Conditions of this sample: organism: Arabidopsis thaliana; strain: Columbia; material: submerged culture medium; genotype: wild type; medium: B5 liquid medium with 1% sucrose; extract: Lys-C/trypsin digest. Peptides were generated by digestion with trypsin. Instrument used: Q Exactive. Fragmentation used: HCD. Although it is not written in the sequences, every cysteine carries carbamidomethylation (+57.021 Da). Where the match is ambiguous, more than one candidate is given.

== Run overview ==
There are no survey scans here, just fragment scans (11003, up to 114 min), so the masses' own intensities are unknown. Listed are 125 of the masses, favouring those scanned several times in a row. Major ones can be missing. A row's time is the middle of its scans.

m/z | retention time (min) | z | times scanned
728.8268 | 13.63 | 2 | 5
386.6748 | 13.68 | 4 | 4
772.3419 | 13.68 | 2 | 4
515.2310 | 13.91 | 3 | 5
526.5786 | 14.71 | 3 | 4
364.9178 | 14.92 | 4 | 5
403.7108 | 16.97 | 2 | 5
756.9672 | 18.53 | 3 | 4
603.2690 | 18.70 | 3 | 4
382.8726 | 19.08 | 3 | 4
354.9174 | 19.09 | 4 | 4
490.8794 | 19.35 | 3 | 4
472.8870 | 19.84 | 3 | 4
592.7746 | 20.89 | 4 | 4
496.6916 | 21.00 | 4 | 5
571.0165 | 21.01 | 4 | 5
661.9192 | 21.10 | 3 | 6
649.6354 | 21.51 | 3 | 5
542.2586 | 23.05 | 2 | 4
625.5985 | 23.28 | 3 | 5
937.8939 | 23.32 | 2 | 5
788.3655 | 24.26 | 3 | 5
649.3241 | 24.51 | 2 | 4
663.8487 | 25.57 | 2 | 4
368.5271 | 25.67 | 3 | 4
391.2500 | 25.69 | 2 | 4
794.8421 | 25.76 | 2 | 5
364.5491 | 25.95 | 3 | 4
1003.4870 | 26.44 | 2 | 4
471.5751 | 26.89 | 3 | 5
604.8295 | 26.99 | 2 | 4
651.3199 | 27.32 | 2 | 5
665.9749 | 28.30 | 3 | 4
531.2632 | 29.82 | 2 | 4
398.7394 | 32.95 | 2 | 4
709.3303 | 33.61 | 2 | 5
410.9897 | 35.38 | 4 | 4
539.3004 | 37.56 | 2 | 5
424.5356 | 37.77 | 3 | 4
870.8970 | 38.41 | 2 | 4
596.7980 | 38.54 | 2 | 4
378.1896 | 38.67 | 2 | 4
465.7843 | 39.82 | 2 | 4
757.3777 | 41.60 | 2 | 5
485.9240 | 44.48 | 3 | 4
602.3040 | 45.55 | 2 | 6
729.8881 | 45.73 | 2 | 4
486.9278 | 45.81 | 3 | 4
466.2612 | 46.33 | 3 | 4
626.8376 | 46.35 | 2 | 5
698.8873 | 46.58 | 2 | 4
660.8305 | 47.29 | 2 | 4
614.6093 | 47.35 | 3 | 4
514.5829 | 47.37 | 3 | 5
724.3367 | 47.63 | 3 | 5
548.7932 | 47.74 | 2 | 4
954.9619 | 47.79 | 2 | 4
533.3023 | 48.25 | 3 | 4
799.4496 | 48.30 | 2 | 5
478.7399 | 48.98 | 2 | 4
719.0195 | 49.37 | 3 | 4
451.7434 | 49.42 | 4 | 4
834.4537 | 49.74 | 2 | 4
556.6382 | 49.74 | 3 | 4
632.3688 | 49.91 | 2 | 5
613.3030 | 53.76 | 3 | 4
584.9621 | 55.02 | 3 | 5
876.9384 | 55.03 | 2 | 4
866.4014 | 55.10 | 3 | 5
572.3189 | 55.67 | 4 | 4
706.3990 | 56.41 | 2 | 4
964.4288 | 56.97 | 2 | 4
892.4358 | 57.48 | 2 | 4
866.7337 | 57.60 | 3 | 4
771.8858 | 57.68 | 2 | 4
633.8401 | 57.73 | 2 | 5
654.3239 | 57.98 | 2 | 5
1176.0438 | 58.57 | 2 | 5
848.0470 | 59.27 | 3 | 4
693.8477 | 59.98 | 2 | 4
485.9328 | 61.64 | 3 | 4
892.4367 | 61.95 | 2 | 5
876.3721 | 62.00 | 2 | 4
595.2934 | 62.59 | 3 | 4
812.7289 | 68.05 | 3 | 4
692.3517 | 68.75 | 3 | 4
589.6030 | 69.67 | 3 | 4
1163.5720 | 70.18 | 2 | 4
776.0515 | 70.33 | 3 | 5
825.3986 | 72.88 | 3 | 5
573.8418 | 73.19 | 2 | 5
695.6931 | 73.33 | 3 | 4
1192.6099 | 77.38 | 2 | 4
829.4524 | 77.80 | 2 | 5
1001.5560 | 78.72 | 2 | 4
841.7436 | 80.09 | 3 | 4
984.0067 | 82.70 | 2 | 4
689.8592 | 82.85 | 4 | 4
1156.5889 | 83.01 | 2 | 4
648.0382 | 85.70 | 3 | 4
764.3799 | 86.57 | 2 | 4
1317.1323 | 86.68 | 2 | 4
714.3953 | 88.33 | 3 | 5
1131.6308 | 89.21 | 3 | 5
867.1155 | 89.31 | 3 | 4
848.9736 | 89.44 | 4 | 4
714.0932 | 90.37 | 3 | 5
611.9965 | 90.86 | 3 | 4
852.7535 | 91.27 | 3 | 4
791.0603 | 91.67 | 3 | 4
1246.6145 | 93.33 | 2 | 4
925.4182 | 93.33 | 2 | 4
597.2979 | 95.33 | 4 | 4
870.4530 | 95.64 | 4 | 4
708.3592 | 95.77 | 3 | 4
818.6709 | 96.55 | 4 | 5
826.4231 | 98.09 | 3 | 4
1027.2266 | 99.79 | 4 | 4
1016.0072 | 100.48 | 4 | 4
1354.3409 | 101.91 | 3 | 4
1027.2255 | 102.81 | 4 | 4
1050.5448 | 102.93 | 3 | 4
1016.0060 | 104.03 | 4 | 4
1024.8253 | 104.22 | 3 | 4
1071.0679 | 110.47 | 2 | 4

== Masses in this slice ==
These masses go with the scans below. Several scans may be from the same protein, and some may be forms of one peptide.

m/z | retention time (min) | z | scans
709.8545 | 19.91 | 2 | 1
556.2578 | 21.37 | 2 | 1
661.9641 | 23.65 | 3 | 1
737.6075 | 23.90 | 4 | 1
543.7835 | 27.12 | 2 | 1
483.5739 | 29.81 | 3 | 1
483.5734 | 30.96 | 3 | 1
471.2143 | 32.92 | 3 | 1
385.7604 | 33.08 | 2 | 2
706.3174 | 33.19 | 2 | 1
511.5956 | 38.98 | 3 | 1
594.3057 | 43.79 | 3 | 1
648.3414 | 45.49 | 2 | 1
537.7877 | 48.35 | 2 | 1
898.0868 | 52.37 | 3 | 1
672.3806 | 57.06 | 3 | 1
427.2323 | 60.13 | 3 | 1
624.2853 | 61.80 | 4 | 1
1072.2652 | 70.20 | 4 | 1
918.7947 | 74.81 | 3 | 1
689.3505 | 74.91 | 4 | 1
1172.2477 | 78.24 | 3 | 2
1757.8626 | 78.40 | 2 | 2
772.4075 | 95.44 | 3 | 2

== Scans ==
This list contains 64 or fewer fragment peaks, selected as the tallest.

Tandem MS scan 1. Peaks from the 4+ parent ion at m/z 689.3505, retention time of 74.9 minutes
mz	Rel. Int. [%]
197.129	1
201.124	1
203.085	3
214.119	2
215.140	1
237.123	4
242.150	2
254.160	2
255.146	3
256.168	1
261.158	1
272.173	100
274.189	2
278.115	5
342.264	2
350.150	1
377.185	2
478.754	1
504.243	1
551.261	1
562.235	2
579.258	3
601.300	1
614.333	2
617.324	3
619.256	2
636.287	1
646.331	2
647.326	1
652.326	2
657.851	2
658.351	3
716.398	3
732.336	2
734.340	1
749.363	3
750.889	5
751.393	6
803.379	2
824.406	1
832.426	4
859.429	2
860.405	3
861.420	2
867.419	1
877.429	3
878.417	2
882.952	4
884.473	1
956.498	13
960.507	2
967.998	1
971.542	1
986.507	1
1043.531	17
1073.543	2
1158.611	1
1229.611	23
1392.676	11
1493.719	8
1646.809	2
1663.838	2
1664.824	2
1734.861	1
Marked peaks: 197.13 = int. LT-H2O, 203.09 = b2, 214.12 = int. NV, 215.14 = int. LT, 242.15 = int. GLA, 254.16 = y2-H2O, 255.15 = y2-NH3, 261.16 = int. IF, 272.17 = y2, 278.12 = int. YN, 350.15 = int. YW, 377.19 = int. YNV, 562.24 = b5-NH3, 579.26 = b5, 614.33 = y10++, 619.26 = b6-NH3, 636.29 = b6, 657.85 = y11++, 658.35 = y11++ isotope, 732.34 = b7-NH3, 749.36 = b7, 750.89 = y12++, 751.39 = y12++ isotope, 803.38 = b8-NH3, 832.43 = y13++, 859.43 = b9-H2O, 860.41 = b9-NH3, 877.43 = b9, 882.95 = y14++, 968.00 = y16++, 1073.54 = b11-H2O, 1646.81 = y13-NH3, 1663.84 = y13
Peptide: AMYNVGLAGLTYWSPNVNIFRDPR [99%]

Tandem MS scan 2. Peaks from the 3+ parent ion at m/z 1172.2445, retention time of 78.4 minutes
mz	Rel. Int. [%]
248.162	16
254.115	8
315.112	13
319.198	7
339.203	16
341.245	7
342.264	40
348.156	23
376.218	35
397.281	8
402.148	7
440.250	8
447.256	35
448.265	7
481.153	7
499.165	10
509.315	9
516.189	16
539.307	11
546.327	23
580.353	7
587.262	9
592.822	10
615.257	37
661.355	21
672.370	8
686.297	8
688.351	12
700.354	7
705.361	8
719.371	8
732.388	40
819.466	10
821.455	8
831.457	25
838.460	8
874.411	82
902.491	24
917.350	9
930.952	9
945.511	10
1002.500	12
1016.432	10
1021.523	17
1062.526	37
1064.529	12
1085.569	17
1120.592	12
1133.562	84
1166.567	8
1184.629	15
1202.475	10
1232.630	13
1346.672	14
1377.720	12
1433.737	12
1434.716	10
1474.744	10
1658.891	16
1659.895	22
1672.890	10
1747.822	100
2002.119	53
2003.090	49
Marked peaks: 248.16 = y2, 315.11 = int. PGC, 319.20 = y3, 339.20 = int. PLQ, 348.16 = b3-H2O, 376.22 = y4, 402.15 = int. PGCS, 440.25 = int. TPLQ, 447.26 = y5, 516.19 = int. PGCSN, 546.33 = y6, 615.26 = int. PGCSNV, 661.36 = y7, 732.39 = y8, 831.46 = y9, 874.41 = y18++, 902.49 = y10, 930.95 = y19++, 945.51 = b9, 1062.53 = y11, 1085.57 = b11-H2O, 1133.56 = y12, 1166.57 = precursor-NH3+++, 1184.63 = b12-H2O, 1232.63 = y13, 1346.67 = y14, 1474.74 = b15-NH3, 1747.82 = y18
Peptide: YTTPLQGLAGTVSTTYLPGCSNVACAVADVAGATK [90%]

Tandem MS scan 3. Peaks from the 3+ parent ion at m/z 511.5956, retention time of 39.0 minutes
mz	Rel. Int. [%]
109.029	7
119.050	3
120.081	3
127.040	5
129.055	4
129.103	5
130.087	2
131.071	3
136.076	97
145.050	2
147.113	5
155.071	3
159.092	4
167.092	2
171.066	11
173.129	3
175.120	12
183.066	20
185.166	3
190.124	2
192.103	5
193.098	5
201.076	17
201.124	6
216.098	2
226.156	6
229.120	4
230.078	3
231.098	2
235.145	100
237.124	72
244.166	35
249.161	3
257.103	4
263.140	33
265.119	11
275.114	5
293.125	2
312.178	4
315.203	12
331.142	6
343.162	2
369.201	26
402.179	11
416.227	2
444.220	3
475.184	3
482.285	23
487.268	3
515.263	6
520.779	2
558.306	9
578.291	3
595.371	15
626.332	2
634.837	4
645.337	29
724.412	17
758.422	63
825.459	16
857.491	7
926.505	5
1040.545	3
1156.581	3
Marked peaks: 136.08 = Y immonium, 175.12 = y1, 237.12 = a2, 265.12 = b2, 312.18 = y2, 343.16 = int. LDN, 369.20 = y3, 482.29 = y4, 520.78 = y9++, 578.29 = y10++, 595.37 = y5, 634.84 = y11++, 724.41 = y6, 825.46 = y7, 926.51 = y8, 1040.55 = y9
Peptide: TYLDNTTEIIGHR [99%]
Likely interfering peptide: YVISGWAPK/2 at m/z 510.78, with 147.11 = y1, 244.17 = y2, 263.14 = b2, 315.20 = y3, 558.31 = y5, 645.34 = y6, 758.42 = y7, 857.49 = y8

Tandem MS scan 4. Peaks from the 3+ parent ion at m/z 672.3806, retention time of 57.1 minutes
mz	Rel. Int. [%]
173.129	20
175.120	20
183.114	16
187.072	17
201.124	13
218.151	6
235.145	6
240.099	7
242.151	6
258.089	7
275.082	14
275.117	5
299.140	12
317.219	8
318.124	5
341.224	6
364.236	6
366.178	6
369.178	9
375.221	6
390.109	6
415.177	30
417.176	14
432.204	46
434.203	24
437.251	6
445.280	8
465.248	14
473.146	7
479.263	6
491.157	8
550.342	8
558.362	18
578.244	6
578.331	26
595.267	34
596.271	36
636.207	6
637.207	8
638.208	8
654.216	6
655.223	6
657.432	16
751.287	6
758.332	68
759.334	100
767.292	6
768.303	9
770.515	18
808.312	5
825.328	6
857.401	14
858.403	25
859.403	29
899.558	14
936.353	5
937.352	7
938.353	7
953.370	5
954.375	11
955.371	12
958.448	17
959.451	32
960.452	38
Marked peaks: 201.12 = y2-NH3, 218.15 = y2, 317.22 = y3, 437.25 = a4, 445.28 = y4, 465.25 = b4, 558.36 = y5, 578.33 = b5, 657.43 = y6, 770.52 = y7, 899.56 = y8
Peptide: VDLHLPGQQQELVIQVAK [90%]

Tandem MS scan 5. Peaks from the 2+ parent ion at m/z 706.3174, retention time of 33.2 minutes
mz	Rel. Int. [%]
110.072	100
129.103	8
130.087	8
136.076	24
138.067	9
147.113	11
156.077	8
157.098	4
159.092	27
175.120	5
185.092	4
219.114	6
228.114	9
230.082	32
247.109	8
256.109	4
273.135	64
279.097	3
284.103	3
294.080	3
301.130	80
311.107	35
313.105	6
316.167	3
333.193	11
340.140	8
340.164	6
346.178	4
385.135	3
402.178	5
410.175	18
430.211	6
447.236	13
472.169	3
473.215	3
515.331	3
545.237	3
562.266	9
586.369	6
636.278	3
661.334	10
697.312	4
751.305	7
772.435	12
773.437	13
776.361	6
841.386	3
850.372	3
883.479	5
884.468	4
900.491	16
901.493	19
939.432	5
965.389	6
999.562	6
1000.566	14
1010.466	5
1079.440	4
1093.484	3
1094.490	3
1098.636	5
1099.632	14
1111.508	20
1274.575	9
Marked peaks: 110.07 = H immonium, 129.10 = y1-H2O, 130.09 = y1-NH3, 136.08 = Y immonium, 147.11 = y1, 159.09 = W immonium, 273.14 = a2, 279.10 = int. YD, 301.13 = b2, 316.17 = y2-NH3, 333.19 = y2, 402.18 = b3, 430.21 = y3-NH3, 447.24 = y3, 473.22 = b4, 545.24 = y4-NH3, 562.27 = y4, 636.28 = b5, 661.33 = y5, 697.31 = precursor-H2O++, 751.31 = b6, 776.36 = y6, 850.37 = b7, 939.43 = y7, 965.39 = b8, 1010.47 = y8, 1079.44 = b9, 1093.48 = y9-H2O, 1094.49 = y9-NH3, 1111.51 = y9, 1274.58 = y10
Peptide: HYTAYDVDNWK [99%]
Likely interfering peptide: YM[Oxidation]VVQGEAGAVIR/2 at m/z 704.87, with 175.12 = y1, 311.11 = b2, 410.18 = b3, 515.33 = y5, 586.37 = y6, 772.44 = y8, 900.49 = y9, 999.56 = y10, 1098.64 = y11

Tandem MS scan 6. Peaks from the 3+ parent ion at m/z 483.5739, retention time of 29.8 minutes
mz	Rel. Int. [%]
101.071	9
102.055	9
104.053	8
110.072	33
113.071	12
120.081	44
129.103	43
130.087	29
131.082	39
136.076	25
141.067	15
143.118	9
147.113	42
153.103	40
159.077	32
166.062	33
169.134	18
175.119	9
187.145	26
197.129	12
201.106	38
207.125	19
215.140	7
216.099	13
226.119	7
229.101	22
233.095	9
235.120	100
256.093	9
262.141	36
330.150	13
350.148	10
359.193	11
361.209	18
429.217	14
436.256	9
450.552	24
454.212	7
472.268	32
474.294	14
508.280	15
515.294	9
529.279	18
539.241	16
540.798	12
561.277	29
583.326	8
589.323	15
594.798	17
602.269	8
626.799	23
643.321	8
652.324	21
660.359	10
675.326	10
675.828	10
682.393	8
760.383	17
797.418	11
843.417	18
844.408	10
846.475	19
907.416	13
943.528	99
Marked peaks: 104.05 = M immonium, 129.10 = y1-H2O, 130.09 = y1-NH3, 147.11 = y1, 169.13 = a2, 197.13 = b2, 262.14 = y2, 330.15 = int. PMT, 359.19 = y3, 429.22 = b4, 450.55 = y11+++, 454.21 = y7++, 515.29 = y4, 529.28 = y9-CH4SO++, 561.28 = y9++, 594.80 = y10-CH4SO++, 626.80 = y10++, 643.32 = y11-CH4SO++, 675.33 = y11++, 675.83 = y11++ isotope, 760.38 = y6, 843.42 = y7-CH4SO, 907.42 = y7
Peptide: VPMTIM[Oxidation]NMRPDK [98%]

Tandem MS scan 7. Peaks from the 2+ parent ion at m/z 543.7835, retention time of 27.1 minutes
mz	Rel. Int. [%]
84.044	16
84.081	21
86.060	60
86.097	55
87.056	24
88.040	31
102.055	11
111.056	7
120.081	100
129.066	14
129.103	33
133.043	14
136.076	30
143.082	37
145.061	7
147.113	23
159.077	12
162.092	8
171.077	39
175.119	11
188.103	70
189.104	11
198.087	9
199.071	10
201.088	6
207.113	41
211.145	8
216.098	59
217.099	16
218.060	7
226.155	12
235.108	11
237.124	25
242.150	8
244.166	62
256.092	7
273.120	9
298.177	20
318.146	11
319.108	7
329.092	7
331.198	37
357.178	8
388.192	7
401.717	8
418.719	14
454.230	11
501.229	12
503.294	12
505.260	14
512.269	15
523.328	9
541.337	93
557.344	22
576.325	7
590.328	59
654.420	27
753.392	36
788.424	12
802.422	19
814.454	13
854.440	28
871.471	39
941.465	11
Marked peaks: 84.08 = K-NH3 immonium, 86.10 = L/I immonium, 87.06 = a1, 129.10 = y1-H2O, 133.04 = C(cam) immonium, 147.11 = y1, 188.10 = a2, 189.10 = a2 isotope, 198.09 = b2-H2O, 199.07 = b2-NH3, 216.10 = b2, 226.16 = y2-H2O, 244.17 = y2, 256.09 = b3-NH3, 273.12 = b3, 298.18 = int. PLS, 319.11 = int. TGC, 331.20 = y3, 523.33 = y5-H2O, 541.34 = y5, 654.42 = y6, 814.45 = y7, 854.44 = y8-NH3, 871.47 = y8
Peptide: NTGCLPLSPK [99%]
Likely interfering peptide: FSTYSTNLR/2 at m/z 544.77, with 175.12 = y1, 235.11 = b2, 503.29 = y4, 590.33 = y5, 753.39 = y6, 941.47 = y8

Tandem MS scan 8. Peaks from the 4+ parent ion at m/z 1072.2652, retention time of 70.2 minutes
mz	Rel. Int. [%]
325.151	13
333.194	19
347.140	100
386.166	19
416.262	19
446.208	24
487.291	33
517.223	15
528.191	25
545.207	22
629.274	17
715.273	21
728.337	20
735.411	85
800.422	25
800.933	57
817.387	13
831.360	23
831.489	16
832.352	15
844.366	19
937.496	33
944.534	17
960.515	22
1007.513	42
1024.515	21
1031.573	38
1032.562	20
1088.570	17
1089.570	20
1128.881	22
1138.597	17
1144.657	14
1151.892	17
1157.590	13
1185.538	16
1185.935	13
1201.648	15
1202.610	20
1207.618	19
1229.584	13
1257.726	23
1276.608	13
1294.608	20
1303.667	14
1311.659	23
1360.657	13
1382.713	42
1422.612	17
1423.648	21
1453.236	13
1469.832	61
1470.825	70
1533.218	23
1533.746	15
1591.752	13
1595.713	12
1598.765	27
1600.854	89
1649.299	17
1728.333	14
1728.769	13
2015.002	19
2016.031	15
Marked peaks: 333.19 = y2, 347.14 = b3, 446.21 = b4, 545.21 = int. PTCAD, 715.27 = b7-NH3, 735.41 = y13++, 831.36 = b8, 944.53 = y8, 1007.51 = y18++, 1031.57 = y9, 1144.66 = y10, 1151.89 = y31+++, 1157.59 = y21++, 1257.73 = y11, 1453.24 = y26++, 1469.83 = y13, 1470.83 = y13 isotope, 1533.22 = y27++, 1598.77 = y28++
Peptide: SCVVDGNVASVMCSYNQVN[Deamidated]GKPTCADPDLLSGVIRGEWK selected as M+2 [80%]

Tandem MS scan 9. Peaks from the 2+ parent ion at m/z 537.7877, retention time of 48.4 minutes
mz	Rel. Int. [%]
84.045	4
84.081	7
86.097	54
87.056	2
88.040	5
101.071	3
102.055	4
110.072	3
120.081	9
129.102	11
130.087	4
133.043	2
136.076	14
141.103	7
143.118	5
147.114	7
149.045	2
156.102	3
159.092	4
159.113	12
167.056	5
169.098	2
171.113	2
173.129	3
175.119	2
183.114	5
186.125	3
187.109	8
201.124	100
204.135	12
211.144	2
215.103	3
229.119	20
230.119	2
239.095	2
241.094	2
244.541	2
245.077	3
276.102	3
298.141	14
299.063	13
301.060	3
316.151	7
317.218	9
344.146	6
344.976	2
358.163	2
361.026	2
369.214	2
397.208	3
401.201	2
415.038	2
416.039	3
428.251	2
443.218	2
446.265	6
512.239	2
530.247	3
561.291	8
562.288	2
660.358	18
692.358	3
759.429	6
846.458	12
Marked peaks: 84.05 = E-H2O immonium, 84.08 = K-NH3 immonium, 86.10 = L/I immonium, 88.04 = a1, 102.06 = E immonium, 129.10 = y1-H2O, 130.09 = y1-NH3, 143.12 = int. IG-CO, 147.11 = y1, 171.11 = int. IG, 186.13 = y2-H2O, 187.11 = y2-NH3, 201.12 = a2, 204.14 = y2, 215.10 = int. VD, 229.12 = b2, 245.08 = int. DE, 298.14 = b3-H2O, 316.15 = b3, 317.22 = y3, 344.15 = int. VDE, 358.16 = int. DEI, 397.21 = b4-H2O, 401.20 = int. SVVD, 428.25 = y4-H2O, 443.22 = int. VVDE, 446.27 = y4, 561.29 = y5, 660.36 = y6, 759.43 = y7, 846.46 = y8
Peptide: DLSVVDEIGK [99%]

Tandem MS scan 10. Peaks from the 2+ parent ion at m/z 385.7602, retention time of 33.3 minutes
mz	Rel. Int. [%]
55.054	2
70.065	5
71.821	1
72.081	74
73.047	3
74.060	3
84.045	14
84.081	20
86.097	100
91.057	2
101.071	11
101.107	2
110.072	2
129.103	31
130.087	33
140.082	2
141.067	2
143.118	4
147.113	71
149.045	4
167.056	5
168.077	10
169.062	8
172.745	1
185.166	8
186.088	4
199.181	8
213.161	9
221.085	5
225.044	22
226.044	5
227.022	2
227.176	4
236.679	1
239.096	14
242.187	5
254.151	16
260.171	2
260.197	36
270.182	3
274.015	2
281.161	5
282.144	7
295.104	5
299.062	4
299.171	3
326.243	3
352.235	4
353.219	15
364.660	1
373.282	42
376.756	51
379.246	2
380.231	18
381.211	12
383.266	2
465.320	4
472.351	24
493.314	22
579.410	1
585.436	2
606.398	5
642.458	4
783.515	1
Marked peaks: 72.08 = V immonium, 84.05 = Q-NH3 immonium, 84.08 = K-NH3 immonium, 86.10 = L/I immonium, 101.07 = a1, 101.11 = K immonium, 129.10 = y1-H2O, 130.09 = y1-NH3, 147.11 = y1, 168.08 = b2-H2O, 169.06 = b2-NH3, 185.17 = int. IV-CO, 186.09 = b2, 199.18 = int. LL-CO, 213.16 = int. IV, 227.18 = int. LL, 236.68 = y4++, 242.19 = y2-H2O, 260.20 = y2, 270.18 = int. GIV, 281.16 = b3-H2O, 282.14 = b3-NH3, 299.17 = b3, 326.24 = int. IVL, 373.28 = y3, 376.76 = precursor-H2O++, 380.23 = b4-H2O, 381.21 = b4-NH3, 383.27 = int. GIVL, 472.35 = y4, 493.31 = b5-H2O, 585.44 = y5, 606.40 = b6-H2O, 642.46 = y6
Peptide: QGIVLLK [99%]

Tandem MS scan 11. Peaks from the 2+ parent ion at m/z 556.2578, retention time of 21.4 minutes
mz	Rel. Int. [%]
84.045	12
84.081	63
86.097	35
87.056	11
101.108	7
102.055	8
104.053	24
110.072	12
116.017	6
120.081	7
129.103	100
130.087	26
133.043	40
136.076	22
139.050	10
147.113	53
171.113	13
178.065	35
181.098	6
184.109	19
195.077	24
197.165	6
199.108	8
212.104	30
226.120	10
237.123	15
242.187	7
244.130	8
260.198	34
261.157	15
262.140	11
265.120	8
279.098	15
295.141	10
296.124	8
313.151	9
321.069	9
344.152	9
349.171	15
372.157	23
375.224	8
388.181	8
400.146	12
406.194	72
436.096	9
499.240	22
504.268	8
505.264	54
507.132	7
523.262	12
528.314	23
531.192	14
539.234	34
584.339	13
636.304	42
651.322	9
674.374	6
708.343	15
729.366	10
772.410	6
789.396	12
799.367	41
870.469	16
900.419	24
Marked peaks: 84.08 = K-NH3 immonium, 87.06 = a1, 101.11 = K immonium, 104.05 = M immonium, 129.10 = y1-H2O, 130.09 = y1-NH3, 136.08 = Y immonium, 147.11 = y1, 171.11 = int. PT-CO, 181.10 = int. PT-H2O, 184.11 = a2, 195.08 = b2-NH3, 199.11 = int. PT, 212.10 = b2, 237.12 = int. TY-CO, 244.13 = y2-H2O, 262.14 = y2, 265.12 = int. TY, 295.14 = b3-H2O, 296.12 = b3-NH3, 313.15 = b3, 349.17 = y3, 388.18 = y4-H2O, 406.19 = y4, 499.24 = y9++, 505.26 = y5, 636.30 = y6, 799.37 = y7, 900.42 = y8
Peptide: NPTYMVGSDK [99%]
Likely interfering peptide: CCDAVEDIK/2 at m/z 555.23, with 260.20 = y2, 321.07 = b2, 375.22 = y3, 436.10 = b3, 504.27 = y4, 507.13 = b4, 674.37 = y6, 789.40 = y7

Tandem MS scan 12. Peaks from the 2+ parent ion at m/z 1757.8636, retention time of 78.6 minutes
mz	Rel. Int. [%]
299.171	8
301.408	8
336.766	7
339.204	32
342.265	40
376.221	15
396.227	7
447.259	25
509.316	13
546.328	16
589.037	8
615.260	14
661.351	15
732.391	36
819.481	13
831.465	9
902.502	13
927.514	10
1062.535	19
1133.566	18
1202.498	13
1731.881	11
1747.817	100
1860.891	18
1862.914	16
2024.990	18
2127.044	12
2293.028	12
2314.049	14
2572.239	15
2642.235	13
Same neutral mass as scan 2, in a different charge state and at about the same time. Recurring here: scan 2's y6, y7, y8, y9, y10, y11, y12 and y18.
Marked peaks: 299.17 = int. LQG, 339.20 = int. PLQ, 376.22 = y4, 396.23 = int. PLQG, 447.26 = y5, 546.33 = y6, 615.26 = int. PGCSNV, 661.35 = y7, 732.39 = y8, 831.47 = y9, 902.50 = y10, 1062.54 = y11, 1133.57 = y12, 1747.82 = y18, 1860.89 = y19
Peptide: YTTPLQGLAGTVSTTYLPGCSNVACAVADVAGATK [90%]

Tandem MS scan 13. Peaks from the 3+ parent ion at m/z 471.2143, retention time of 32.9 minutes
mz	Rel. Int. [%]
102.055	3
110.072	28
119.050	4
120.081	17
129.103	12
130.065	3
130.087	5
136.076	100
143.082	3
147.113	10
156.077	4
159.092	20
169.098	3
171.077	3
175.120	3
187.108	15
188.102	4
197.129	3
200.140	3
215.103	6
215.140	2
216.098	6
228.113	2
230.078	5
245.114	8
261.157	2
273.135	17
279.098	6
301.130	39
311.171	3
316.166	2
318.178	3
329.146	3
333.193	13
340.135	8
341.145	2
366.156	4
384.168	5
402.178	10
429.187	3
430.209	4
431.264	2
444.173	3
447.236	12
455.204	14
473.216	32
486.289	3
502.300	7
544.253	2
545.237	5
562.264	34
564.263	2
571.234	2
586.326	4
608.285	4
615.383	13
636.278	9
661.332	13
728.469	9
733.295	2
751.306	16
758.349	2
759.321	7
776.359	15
The same neutral mass as scan 5, at another charge and at about the same time. Recurring here: scan 5's b5, b6, y1, y2, y3, y4, y5 and y6.
Marked peaks: 110.07 = H immonium, 129.10 = y1-H2O, 130.09 = y1-NH3, 136.08 = Y immonium, 147.11 = y1, 159.09 = W immonium, 187.11 = int. DV-CO, 215.10 = int. DV, 230.08 = int. DN, 273.14 = a2, 279.10 = int. YD, 301.13 = b2, 316.17 = y2-NH3, 329.15 = int. VDN, 333.19 = y2, 384.17 = b3-H2O, 402.18 = b3, 430.21 = y3-NH3, 444.17 = int. DVDN, 447.24 = y3, 455.20 = b4-H2O, 473.22 = b4, 544.25 = y4-H2O, 545.24 = y4-NH3, 562.26 = y4, 608.29 = a5, 636.28 = b5, 661.33 = y5, 733.30 = b6-H2O, 751.31 = b6, 758.35 = y6-H2O, 776.36 = y6
Peptide: HYTAYDVDNWK [99%]

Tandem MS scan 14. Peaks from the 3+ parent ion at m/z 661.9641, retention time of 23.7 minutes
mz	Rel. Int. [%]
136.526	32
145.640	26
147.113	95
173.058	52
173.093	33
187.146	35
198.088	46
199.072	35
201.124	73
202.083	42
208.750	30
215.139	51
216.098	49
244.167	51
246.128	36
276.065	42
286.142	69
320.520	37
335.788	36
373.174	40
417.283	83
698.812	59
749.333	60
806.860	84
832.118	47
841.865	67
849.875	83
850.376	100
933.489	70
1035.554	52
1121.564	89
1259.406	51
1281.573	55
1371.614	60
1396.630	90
Marked peaks: 147.11 = y1, 173.06 = b2, 198.09 = int. NT-H2O, 201.12 = int. IS, 202.08 = int. SN, 216.10 = int. NT, 276.07 = int. DC, 286.14 = b3, 373.17 = b4, 417.28 = y4, 698.81 = y12++, 749.33 = y13++, 849.88 = y15++, 850.38 = y15++ isotope, 933.49 = y8, 1121.56 = y10, 1281.57 = y11, 1396.63 = y12
Peptide: GDISNTDCSTCIQDAAKK [99%]

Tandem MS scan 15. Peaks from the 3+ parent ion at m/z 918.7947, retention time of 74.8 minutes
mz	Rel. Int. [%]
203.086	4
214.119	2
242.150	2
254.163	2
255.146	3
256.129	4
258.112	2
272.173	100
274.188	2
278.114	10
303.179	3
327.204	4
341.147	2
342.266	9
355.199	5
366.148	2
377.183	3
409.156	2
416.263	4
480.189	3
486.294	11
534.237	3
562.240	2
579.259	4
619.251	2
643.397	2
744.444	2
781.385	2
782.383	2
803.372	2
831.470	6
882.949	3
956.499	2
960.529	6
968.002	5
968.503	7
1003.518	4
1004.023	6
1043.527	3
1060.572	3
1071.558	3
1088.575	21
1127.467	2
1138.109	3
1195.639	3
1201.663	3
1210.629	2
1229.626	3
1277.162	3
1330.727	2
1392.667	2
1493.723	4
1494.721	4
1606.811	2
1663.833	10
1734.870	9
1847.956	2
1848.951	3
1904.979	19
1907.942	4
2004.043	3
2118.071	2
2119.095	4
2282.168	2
Same neutral mass as scan 1, at another charge and at about the same time. Recurring here: that scan's b2, b5, y2, y13, y14++ and y16++.
Marked peaks: 203.09 = b2, 214.12 = int. NV, 242.15 = int. GLA, 254.16 = y2-H2O, 255.15 = y2-NH3, 272.17 = y2, 278.11 = int. YN, 327.20 = int. VNI, 366.15 = b3, 377.18 = int. YNV, 409.16 = int. MYN, 480.19 = b4, 534.24 = int. YWSP, 562.24 = b5-NH3, 579.26 = b5, 619.25 = b6-NH3, 803.37 = b8-NH3, 882.95 = y14++, 968.00 = y16++, 968.50 = y16++ isotope, 1003.52 = y17++, 1004.02 = y17++ isotope, 1088.58 = y19++, 1138.11 = y20++, 1210.63 = y10-NH3, 1663.83 = y13, 2119.10 = y18
Peptide: AMYNVGLAGLTYWSPNVNIFRDPR [90%]

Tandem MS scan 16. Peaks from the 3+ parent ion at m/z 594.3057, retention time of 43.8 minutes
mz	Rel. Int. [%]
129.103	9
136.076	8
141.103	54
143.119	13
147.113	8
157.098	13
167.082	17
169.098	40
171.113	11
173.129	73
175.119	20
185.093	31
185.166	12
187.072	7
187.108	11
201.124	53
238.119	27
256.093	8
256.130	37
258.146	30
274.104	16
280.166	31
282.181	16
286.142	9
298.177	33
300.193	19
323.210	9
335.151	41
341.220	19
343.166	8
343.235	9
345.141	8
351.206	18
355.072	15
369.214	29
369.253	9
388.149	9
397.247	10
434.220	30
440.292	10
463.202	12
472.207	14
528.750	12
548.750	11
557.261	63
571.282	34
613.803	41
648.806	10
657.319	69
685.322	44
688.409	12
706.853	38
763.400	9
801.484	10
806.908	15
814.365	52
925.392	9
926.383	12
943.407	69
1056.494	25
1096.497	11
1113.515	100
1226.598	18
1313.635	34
Marked peaks: 141.10 = a2, 143.12 = int. LG-CO, 157.10 = int. PS-CO, 167.08 = int. PS-H2O, 169.10 = b2, 171.11 = int. LG, 173.13 = int. SL-CO, 175.12 = y1, 185.09 = int. PS, 187.11 = int. VS, 201.12 = int. SL, 238.12 = b3-H2O, 256.13 = b3, 258.15 = int. SLG, 280.17 = int. PSL-H2O, 282.18 = int. SLV-H2O, 286.14 = y4++, 298.18 = int. PSL, 300.19 = int. SLV, 335.15 = y2, 341.22 = a4, 343.17 = y5++, 351.21 = b4-H2O, 369.21 = b4, 397.25 = int. PSLV, 434.22 = y3, 463.20 = y7-H2O++, 472.21 = y7++, 528.75 = y8++, 548.75 = y9-NH3++, 557.26 = y9++, 571.28 = y4, 613.80 = y10++, 648.81 = y11-NH3++, 657.32 = y11++, 685.32 = y5, 706.85 = y12++, 763.40 = y13++, 806.91 = y14++, 814.37 = y6, 925.39 = y7-H2O, 926.38 = y7-NH3, 943.41 = y7, 1056.49 = y8, 1096.50 = y9-NH3, 1113.52 = y9, 1226.60 = y10, 1313.64 = y11
Peptide: APSLVSLGLEENHVCR [99%]

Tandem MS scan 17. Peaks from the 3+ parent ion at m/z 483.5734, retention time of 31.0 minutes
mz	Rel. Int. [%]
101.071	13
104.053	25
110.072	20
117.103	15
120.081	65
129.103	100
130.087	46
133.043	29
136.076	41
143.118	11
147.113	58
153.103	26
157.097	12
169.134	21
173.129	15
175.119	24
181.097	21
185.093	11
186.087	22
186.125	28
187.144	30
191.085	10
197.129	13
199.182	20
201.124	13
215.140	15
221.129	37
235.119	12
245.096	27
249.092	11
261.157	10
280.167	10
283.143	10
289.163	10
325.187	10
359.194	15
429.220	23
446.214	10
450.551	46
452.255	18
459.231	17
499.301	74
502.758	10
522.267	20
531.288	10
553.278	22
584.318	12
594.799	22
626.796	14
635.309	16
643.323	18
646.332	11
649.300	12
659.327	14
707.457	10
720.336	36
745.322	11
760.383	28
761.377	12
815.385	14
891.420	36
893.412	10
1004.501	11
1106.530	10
Same precursor as scan 6. A modification may sit on another residue here, which would move the fragments between the two sites. Shared peaks include scan 6's b2, y1, y3, y6, y10++ and y11+++.
Marked peaks: 104.05 = M immonium, 129.10 = y1-H2O, 130.09 = y1-NH3, 147.11 = y1, 169.13 = a2, 197.13 = b2, 280.17 = b3-CH4SO, 359.19 = y3, 446.21 = y7++, 450.55 = y11+++, 459.23 = int. PM[Oxidation]TI, 502.76 = y8++, 553.28 = y9++, 594.80 = y10-CH4SO++, 626.80 = y10++, 646.33 = y5, 760.38 = y6, 891.42 = y7, 1004.50 = y8
Peptide: VPM[Oxidation]TIMNMRPDK [99%]

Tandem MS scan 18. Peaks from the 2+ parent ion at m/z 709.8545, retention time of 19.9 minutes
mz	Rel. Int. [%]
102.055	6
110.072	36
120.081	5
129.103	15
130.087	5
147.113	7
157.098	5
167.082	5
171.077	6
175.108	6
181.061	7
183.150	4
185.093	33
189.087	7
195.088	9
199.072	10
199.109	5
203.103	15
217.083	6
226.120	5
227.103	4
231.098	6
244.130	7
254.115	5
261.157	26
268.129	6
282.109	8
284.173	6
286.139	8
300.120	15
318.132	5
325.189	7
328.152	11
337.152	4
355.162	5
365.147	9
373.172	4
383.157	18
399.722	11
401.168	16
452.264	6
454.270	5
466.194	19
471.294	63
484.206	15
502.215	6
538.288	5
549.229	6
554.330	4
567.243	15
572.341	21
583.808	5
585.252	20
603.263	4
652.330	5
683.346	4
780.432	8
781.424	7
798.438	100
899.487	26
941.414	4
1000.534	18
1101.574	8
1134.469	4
Marked peaks: 102.06 = a1, 129.10 = y1-H2O, 130.09 = y1-NH3, 147.11 = y1, 175.11 = int. TT-CO, 185.09 = int. TT-H2O, 189.09 = a2, 199.07 = b2-H2O, 199.11 = int. TP, 203.10 = int. TT, 217.08 = b2, 227.10 = int. PE, 231.10 = int. ET, 244.13 = y2-NH3, 261.16 = y2, 300.12 = b3-H2O, 318.13 = b3, 325.19 = int. PIN, 328.15 = int. TPE, 399.72 = y7++, 401.17 = b4-H2O, 454.27 = y4-NH3, 471.29 = y4, 502.22 = b5-H2O, 538.29 = int. PETPI, 554.33 = y5-H2O, 572.34 = y5, 603.26 = b6-H2O, 652.33 = int. PETPIN, 780.43 = y7-H2O, 798.44 = y7, 899.49 = y8, 1000.53 = y9, 1101.57 = y10
Peptide: ESTTTTPETPINK [99%]

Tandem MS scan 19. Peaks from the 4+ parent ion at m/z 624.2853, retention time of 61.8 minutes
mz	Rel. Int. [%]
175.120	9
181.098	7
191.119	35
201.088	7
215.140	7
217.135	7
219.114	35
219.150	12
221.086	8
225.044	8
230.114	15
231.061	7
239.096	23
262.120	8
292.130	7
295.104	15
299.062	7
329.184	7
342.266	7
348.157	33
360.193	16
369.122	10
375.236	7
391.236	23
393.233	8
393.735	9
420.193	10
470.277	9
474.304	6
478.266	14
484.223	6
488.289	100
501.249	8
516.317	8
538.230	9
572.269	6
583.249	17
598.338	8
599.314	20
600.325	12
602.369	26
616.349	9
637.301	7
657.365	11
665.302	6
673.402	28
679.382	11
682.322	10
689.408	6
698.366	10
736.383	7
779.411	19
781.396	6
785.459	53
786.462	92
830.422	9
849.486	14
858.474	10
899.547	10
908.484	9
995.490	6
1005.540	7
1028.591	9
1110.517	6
Marked peaks: 329.18 = int. VTQ, 391.24 = y3, 420.19 = int. SFNA, 470.28 = y4-H2O, 488.29 = y4, 583.25 = b5, 616.35 = y5, 665.30 = b6-NH3, 682.32 = b6, 779.41 = y6, 781.40 = b7, 995.49 = y8, 1110.52 = y9
Peptide: YSFNAVVTQQDMDDTYQPPFK [90%]

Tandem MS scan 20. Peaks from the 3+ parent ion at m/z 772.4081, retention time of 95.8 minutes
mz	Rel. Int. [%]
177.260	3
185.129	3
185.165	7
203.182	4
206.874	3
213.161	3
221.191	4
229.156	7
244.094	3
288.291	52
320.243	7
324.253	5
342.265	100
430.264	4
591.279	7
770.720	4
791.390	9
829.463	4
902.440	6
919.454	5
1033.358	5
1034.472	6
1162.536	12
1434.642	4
Marked peaks: 185.13 = b2, 591.28 = y5, 791.39 = y7, 919.45 = y8, 1034.47 = y9, 1162.54 = y11
Peptide: LAATADVSVLVIGADQSIEAESR [90%]

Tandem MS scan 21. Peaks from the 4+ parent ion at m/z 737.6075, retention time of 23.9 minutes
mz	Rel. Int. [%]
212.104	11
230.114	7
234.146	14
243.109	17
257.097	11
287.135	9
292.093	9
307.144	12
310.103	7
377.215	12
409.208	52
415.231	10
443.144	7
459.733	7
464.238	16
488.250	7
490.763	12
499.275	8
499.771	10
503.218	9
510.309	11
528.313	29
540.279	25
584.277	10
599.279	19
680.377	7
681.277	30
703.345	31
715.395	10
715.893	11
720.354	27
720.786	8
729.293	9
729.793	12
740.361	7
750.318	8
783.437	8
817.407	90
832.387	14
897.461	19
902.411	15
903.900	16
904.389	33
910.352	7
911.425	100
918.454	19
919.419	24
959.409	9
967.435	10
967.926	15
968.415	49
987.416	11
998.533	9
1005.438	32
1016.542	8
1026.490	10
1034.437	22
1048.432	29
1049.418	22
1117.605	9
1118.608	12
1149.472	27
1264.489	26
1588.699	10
Marked peaks: 234.15 = y2, 287.14 = b3, 409.21 = y8++, 415.23 = b4, 459.73 = y9++, 464.24 = y4, 490.76 = b10-H2O++, 499.77 = b10++, 510.31 = b5-H2O, 528.31 = b5, 599.28 = int. PGTNTQ, 720.35 = y7, 783.44 = b8, 817.41 = y8, 902.41 = y17-H2O++, 911.43 = y17++, 918.45 = y9, 998.53 = b10
Peptide: NATKLPGTNTQPMDRTSSETPGAQTESK [90%]
Likely interfering peptide: NPDDDSEYYTTR/2 at m/z 738.30, with 212.10 = b2, 377.22 = y3, 540.28 = y4, 703.35 = y5, 832.39 = y6, 919.42 = y7, 1149.47 = y9

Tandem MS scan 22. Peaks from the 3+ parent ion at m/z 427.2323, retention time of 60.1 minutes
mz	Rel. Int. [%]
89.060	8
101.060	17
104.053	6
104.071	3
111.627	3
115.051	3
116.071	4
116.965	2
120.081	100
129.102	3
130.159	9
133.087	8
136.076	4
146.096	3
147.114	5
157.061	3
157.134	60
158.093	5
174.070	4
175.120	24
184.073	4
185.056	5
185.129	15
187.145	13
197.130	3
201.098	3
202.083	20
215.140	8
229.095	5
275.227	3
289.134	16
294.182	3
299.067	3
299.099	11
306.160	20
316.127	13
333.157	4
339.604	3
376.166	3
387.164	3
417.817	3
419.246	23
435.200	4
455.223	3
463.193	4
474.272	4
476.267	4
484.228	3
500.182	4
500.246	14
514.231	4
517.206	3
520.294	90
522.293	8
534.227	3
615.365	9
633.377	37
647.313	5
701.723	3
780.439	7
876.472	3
Marked peaks: 104.05 = M immonium, 120.08 = F immonium, 157.13 = a2, 158.09 = y1-NH3, 175.12 = y1, 184.07 = int. SN-H2O, 185.13 = b2, 187.15 = int. LT-CO, 197.13 = int. LT-H2O, 201.10 = int. NN-CO, 202.08 = int. SN, 215.14 = int. LT, 229.10 = int. NN, 289.13 = y2-NH3, 306.16 = y2, 316.13 = int. SNN, 419.25 = y3, 463.19 = int. SNNF, 500.25 = b5, 520.29 = y4, 615.37 = y5-H2O, 633.38 = y5, 647.31 = b6, 780.44 = y6, 876.47 = y7-H2O
Peptide: AISNNFLTLMR [99%]

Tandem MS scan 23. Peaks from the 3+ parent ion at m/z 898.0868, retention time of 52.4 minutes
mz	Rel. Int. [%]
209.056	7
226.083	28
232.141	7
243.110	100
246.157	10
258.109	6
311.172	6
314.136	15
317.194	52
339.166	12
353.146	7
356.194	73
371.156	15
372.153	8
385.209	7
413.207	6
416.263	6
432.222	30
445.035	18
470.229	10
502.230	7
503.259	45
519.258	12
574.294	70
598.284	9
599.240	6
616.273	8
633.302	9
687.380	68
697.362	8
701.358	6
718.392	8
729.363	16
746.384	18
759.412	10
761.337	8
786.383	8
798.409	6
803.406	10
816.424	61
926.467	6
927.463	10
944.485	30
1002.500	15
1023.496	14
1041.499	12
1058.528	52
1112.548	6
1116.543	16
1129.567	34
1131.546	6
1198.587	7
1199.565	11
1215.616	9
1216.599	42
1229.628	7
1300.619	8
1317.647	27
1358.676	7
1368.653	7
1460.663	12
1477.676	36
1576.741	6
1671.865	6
Marked peaks: 226.08 = b2-NH3, 243.11 = b2, 246.16 = y2, 258.11 = int. QE, 314.14 = int. PTD, 317.19 = y3, 339.17 = b3-NH3, 356.19 = b3, 371.16 = int. GPTD, 372.15 = int. NQE, 385.21 = int. ELAA, 413.21 = int. PTDV, 432.22 = y4, 502.23 = b4-NH3, 503.26 = y5, 519.26 = b4, 574.29 = y6, 616.27 = b6-NH3, 633.30 = b6, 687.38 = y7, 718.39 = a7, 729.36 = b7-NH3, 746.38 = b7, 786.38 = b8-NH3, 798.41 = y8-H2O, 803.41 = b8, 816.42 = y8, 926.47 = y9-H2O, 927.46 = y9-NH3, 944.49 = y9, 1041.50 = y10-NH3, 1058.53 = y10, 1116.54 = b11, 1129.57 = y11, 1198.59 = b12-NH3, 1199.57 = y12-NH3, 1215.62 = b12, 1216.60 = y12, 1300.62 = y13-NH3, 1317.65 = y13, 1477.68 = y14, 1576.74 = y15
Peptide: NQIYGGLGPTDVCTSANQELAADAAR [90%]

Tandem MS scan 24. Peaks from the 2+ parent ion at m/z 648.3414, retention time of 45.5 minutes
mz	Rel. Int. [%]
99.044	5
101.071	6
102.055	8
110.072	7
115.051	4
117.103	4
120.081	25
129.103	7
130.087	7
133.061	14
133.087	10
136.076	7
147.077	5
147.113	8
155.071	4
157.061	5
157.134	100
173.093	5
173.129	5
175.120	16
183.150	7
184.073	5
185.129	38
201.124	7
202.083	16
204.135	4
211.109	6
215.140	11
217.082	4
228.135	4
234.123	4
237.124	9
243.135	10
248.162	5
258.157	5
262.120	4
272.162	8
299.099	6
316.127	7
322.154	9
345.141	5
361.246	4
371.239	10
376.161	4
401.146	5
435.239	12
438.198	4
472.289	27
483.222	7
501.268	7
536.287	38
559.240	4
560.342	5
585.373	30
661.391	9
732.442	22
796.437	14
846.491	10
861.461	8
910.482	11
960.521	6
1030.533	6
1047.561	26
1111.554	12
Relative to scan 22, this peptide measures about 15.99 Da heavier. Shared peaks include scan 22's b2 and y1. Moved by the same mass: that scan's y2 to 322.15, y3 to 435.24, y4 to 536.29, y6 to 796.44.
Marked peaks: 120.08 = F immonium, 157.13 = a2, 173.13 = int. IS-CO, 175.12 = y1, 184.07 = int. SN-H2O, 185.13 = b2, 201.12 = int. IS, 202.08 = int. SN, 215.14 = int. LT, 234.12 = int. NF-CO, 258.16 = y2-CH4SO, 262.12 = int. NF, 272.16 = b3, 316.13 = int. SNN, 322.15 = y2, 371.24 = y3-CH4SO, 376.16 = int. NNF, 435.24 = y3, 472.29 = y4-CH4SO, 483.22 = b5-NH3, 536.29 = y4, 585.37 = y5-CH4SO, 732.44 = y6-CH4SO, 796.44 = y6, 846.49 = y7-CH4SO, 910.48 = y7, 1047.56 = y9-CH4SO, 1111.55 = y9
Peptide: AISNNFLTLM[Oxidation]R [99%]

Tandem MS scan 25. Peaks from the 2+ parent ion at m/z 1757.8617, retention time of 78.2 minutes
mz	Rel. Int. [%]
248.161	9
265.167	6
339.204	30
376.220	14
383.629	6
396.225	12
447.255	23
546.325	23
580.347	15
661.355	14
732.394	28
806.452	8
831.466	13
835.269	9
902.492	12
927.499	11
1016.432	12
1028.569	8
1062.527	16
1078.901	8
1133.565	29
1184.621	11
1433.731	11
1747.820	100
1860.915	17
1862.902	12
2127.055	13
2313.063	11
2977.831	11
The same neutral mass as scan 2, at another charge and at about the same time. The peaks in common include that scan's y6, y7, y8, y9, y10, y11, y12 and y18.
Marked peaks: 248.16 = y2, 339.20 = int. PLQ, 376.22 = y4, 396.23 = int. PLQG, 447.26 = y5, 546.33 = y6, 580.35 = int. PLQGLA, 661.36 = y7, 732.39 = y8, 831.47 = y9, 902.49 = y10, 927.50 = b9-H2O, 1062.53 = y11, 1133.57 = y12, 1184.62 = b12-H2O, 1433.73 = y15, 1747.82 = y18, 1860.92 = y19, 2313.06 = y23
Peptide: YTTPLQGLAGTVSTTYLPGCSNVACAVADVAGATK [90%]

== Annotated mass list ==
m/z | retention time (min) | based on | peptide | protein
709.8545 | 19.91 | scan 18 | ESTTTTPETPINK | MarB protein (Q880A2)
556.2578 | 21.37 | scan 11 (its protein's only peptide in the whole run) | NPTYMVGSDK | P4H7 (rests on one peptide)
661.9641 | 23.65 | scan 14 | GDISNTDCSTCIQDAAKK | CRRSP55
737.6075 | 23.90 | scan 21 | NATKLPGTNTQPMDRTSSETPGAQTESK | MarB protein (Q880A2)
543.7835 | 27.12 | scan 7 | NTGCLPLSPK | BXL4
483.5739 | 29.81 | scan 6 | VPMTIM[Oxidation]NMRPDK | BXL4
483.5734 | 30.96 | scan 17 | VPM[Oxidation]TIMNMRPDK | BXL4
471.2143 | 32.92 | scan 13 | HYTAYDVDNWK | BXL4
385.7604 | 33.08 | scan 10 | QGIVLLK | BXL4 (or a close relative)
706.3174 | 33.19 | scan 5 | HYTAYDVDNWK | BXL4
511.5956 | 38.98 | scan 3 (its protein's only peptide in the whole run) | TYLDNTTEIIGHR | Uncharacterized protein (A0A3M2XBV1) (rests on one peptide)
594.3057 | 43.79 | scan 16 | APSLVSLGLEENHVCR | BXL4
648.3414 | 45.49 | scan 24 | AISNNFLTLM[Oxidation]R | BXL4
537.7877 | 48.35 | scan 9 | DLSVVDEIGK | BXL4
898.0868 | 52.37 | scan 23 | NQIYGGLGPTDVCTSANQELAADAAR | BXL4
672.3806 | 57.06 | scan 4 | VDLHLPGQQQELVIQVAK | BXL4
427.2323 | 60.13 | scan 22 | AISNNFLTLMR | BXL4
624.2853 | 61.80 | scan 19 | YSFNAVVTQQDMDDTYQPPFK | BXL4
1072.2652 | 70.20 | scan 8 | SCVVDGNVASVMCSYNQVN[Deamidated]GKPTCADPDLLSGVIRGEWK selected as M+2 (uncertain) | BXL4, if the peptide is right
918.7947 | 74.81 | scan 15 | AMYNVGLAGLTYWSPNVNIFRDPR | BXL4
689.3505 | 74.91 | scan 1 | AMYNVGLAGLTYWSPNVNIFRDPR | BXL4
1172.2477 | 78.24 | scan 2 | YTTPLQGLAGTVSTTYLPGCSNVACAVADVAGATK | BXL4
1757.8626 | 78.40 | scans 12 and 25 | YTTPLQGLAGTVSTTYLPGCSNVACAVADVAGATK | BXL4
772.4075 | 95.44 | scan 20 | LAATADVSVLVIGADQSIEAESR | BXL4

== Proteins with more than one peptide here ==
- Scans 1, 2, 4, 5, 6, 7, 9, 10, 12, 13, 15, 16, 17, 19, 20, 22, 23, 24 and 25: 13 peptides of Beta-D-xylosidase 4 (BXL4, Q9FLG1, Arabidopsis thaliana). These scans cover residues 158-181, 226-236, 241-261, 366-376, 386-428, 457-514, 517-534, 605-616, 652-667 and 752-761 of its 784 residues. 1 of the peptides could also come from a close relative. Scan 8 may belong here too.
- Scans 18 and 21: 2 peptides of MarB protein (PSPTO_3270, Q880A2, Pseudomonas syringae). These scans cover residues 25-65 of its 94 residues.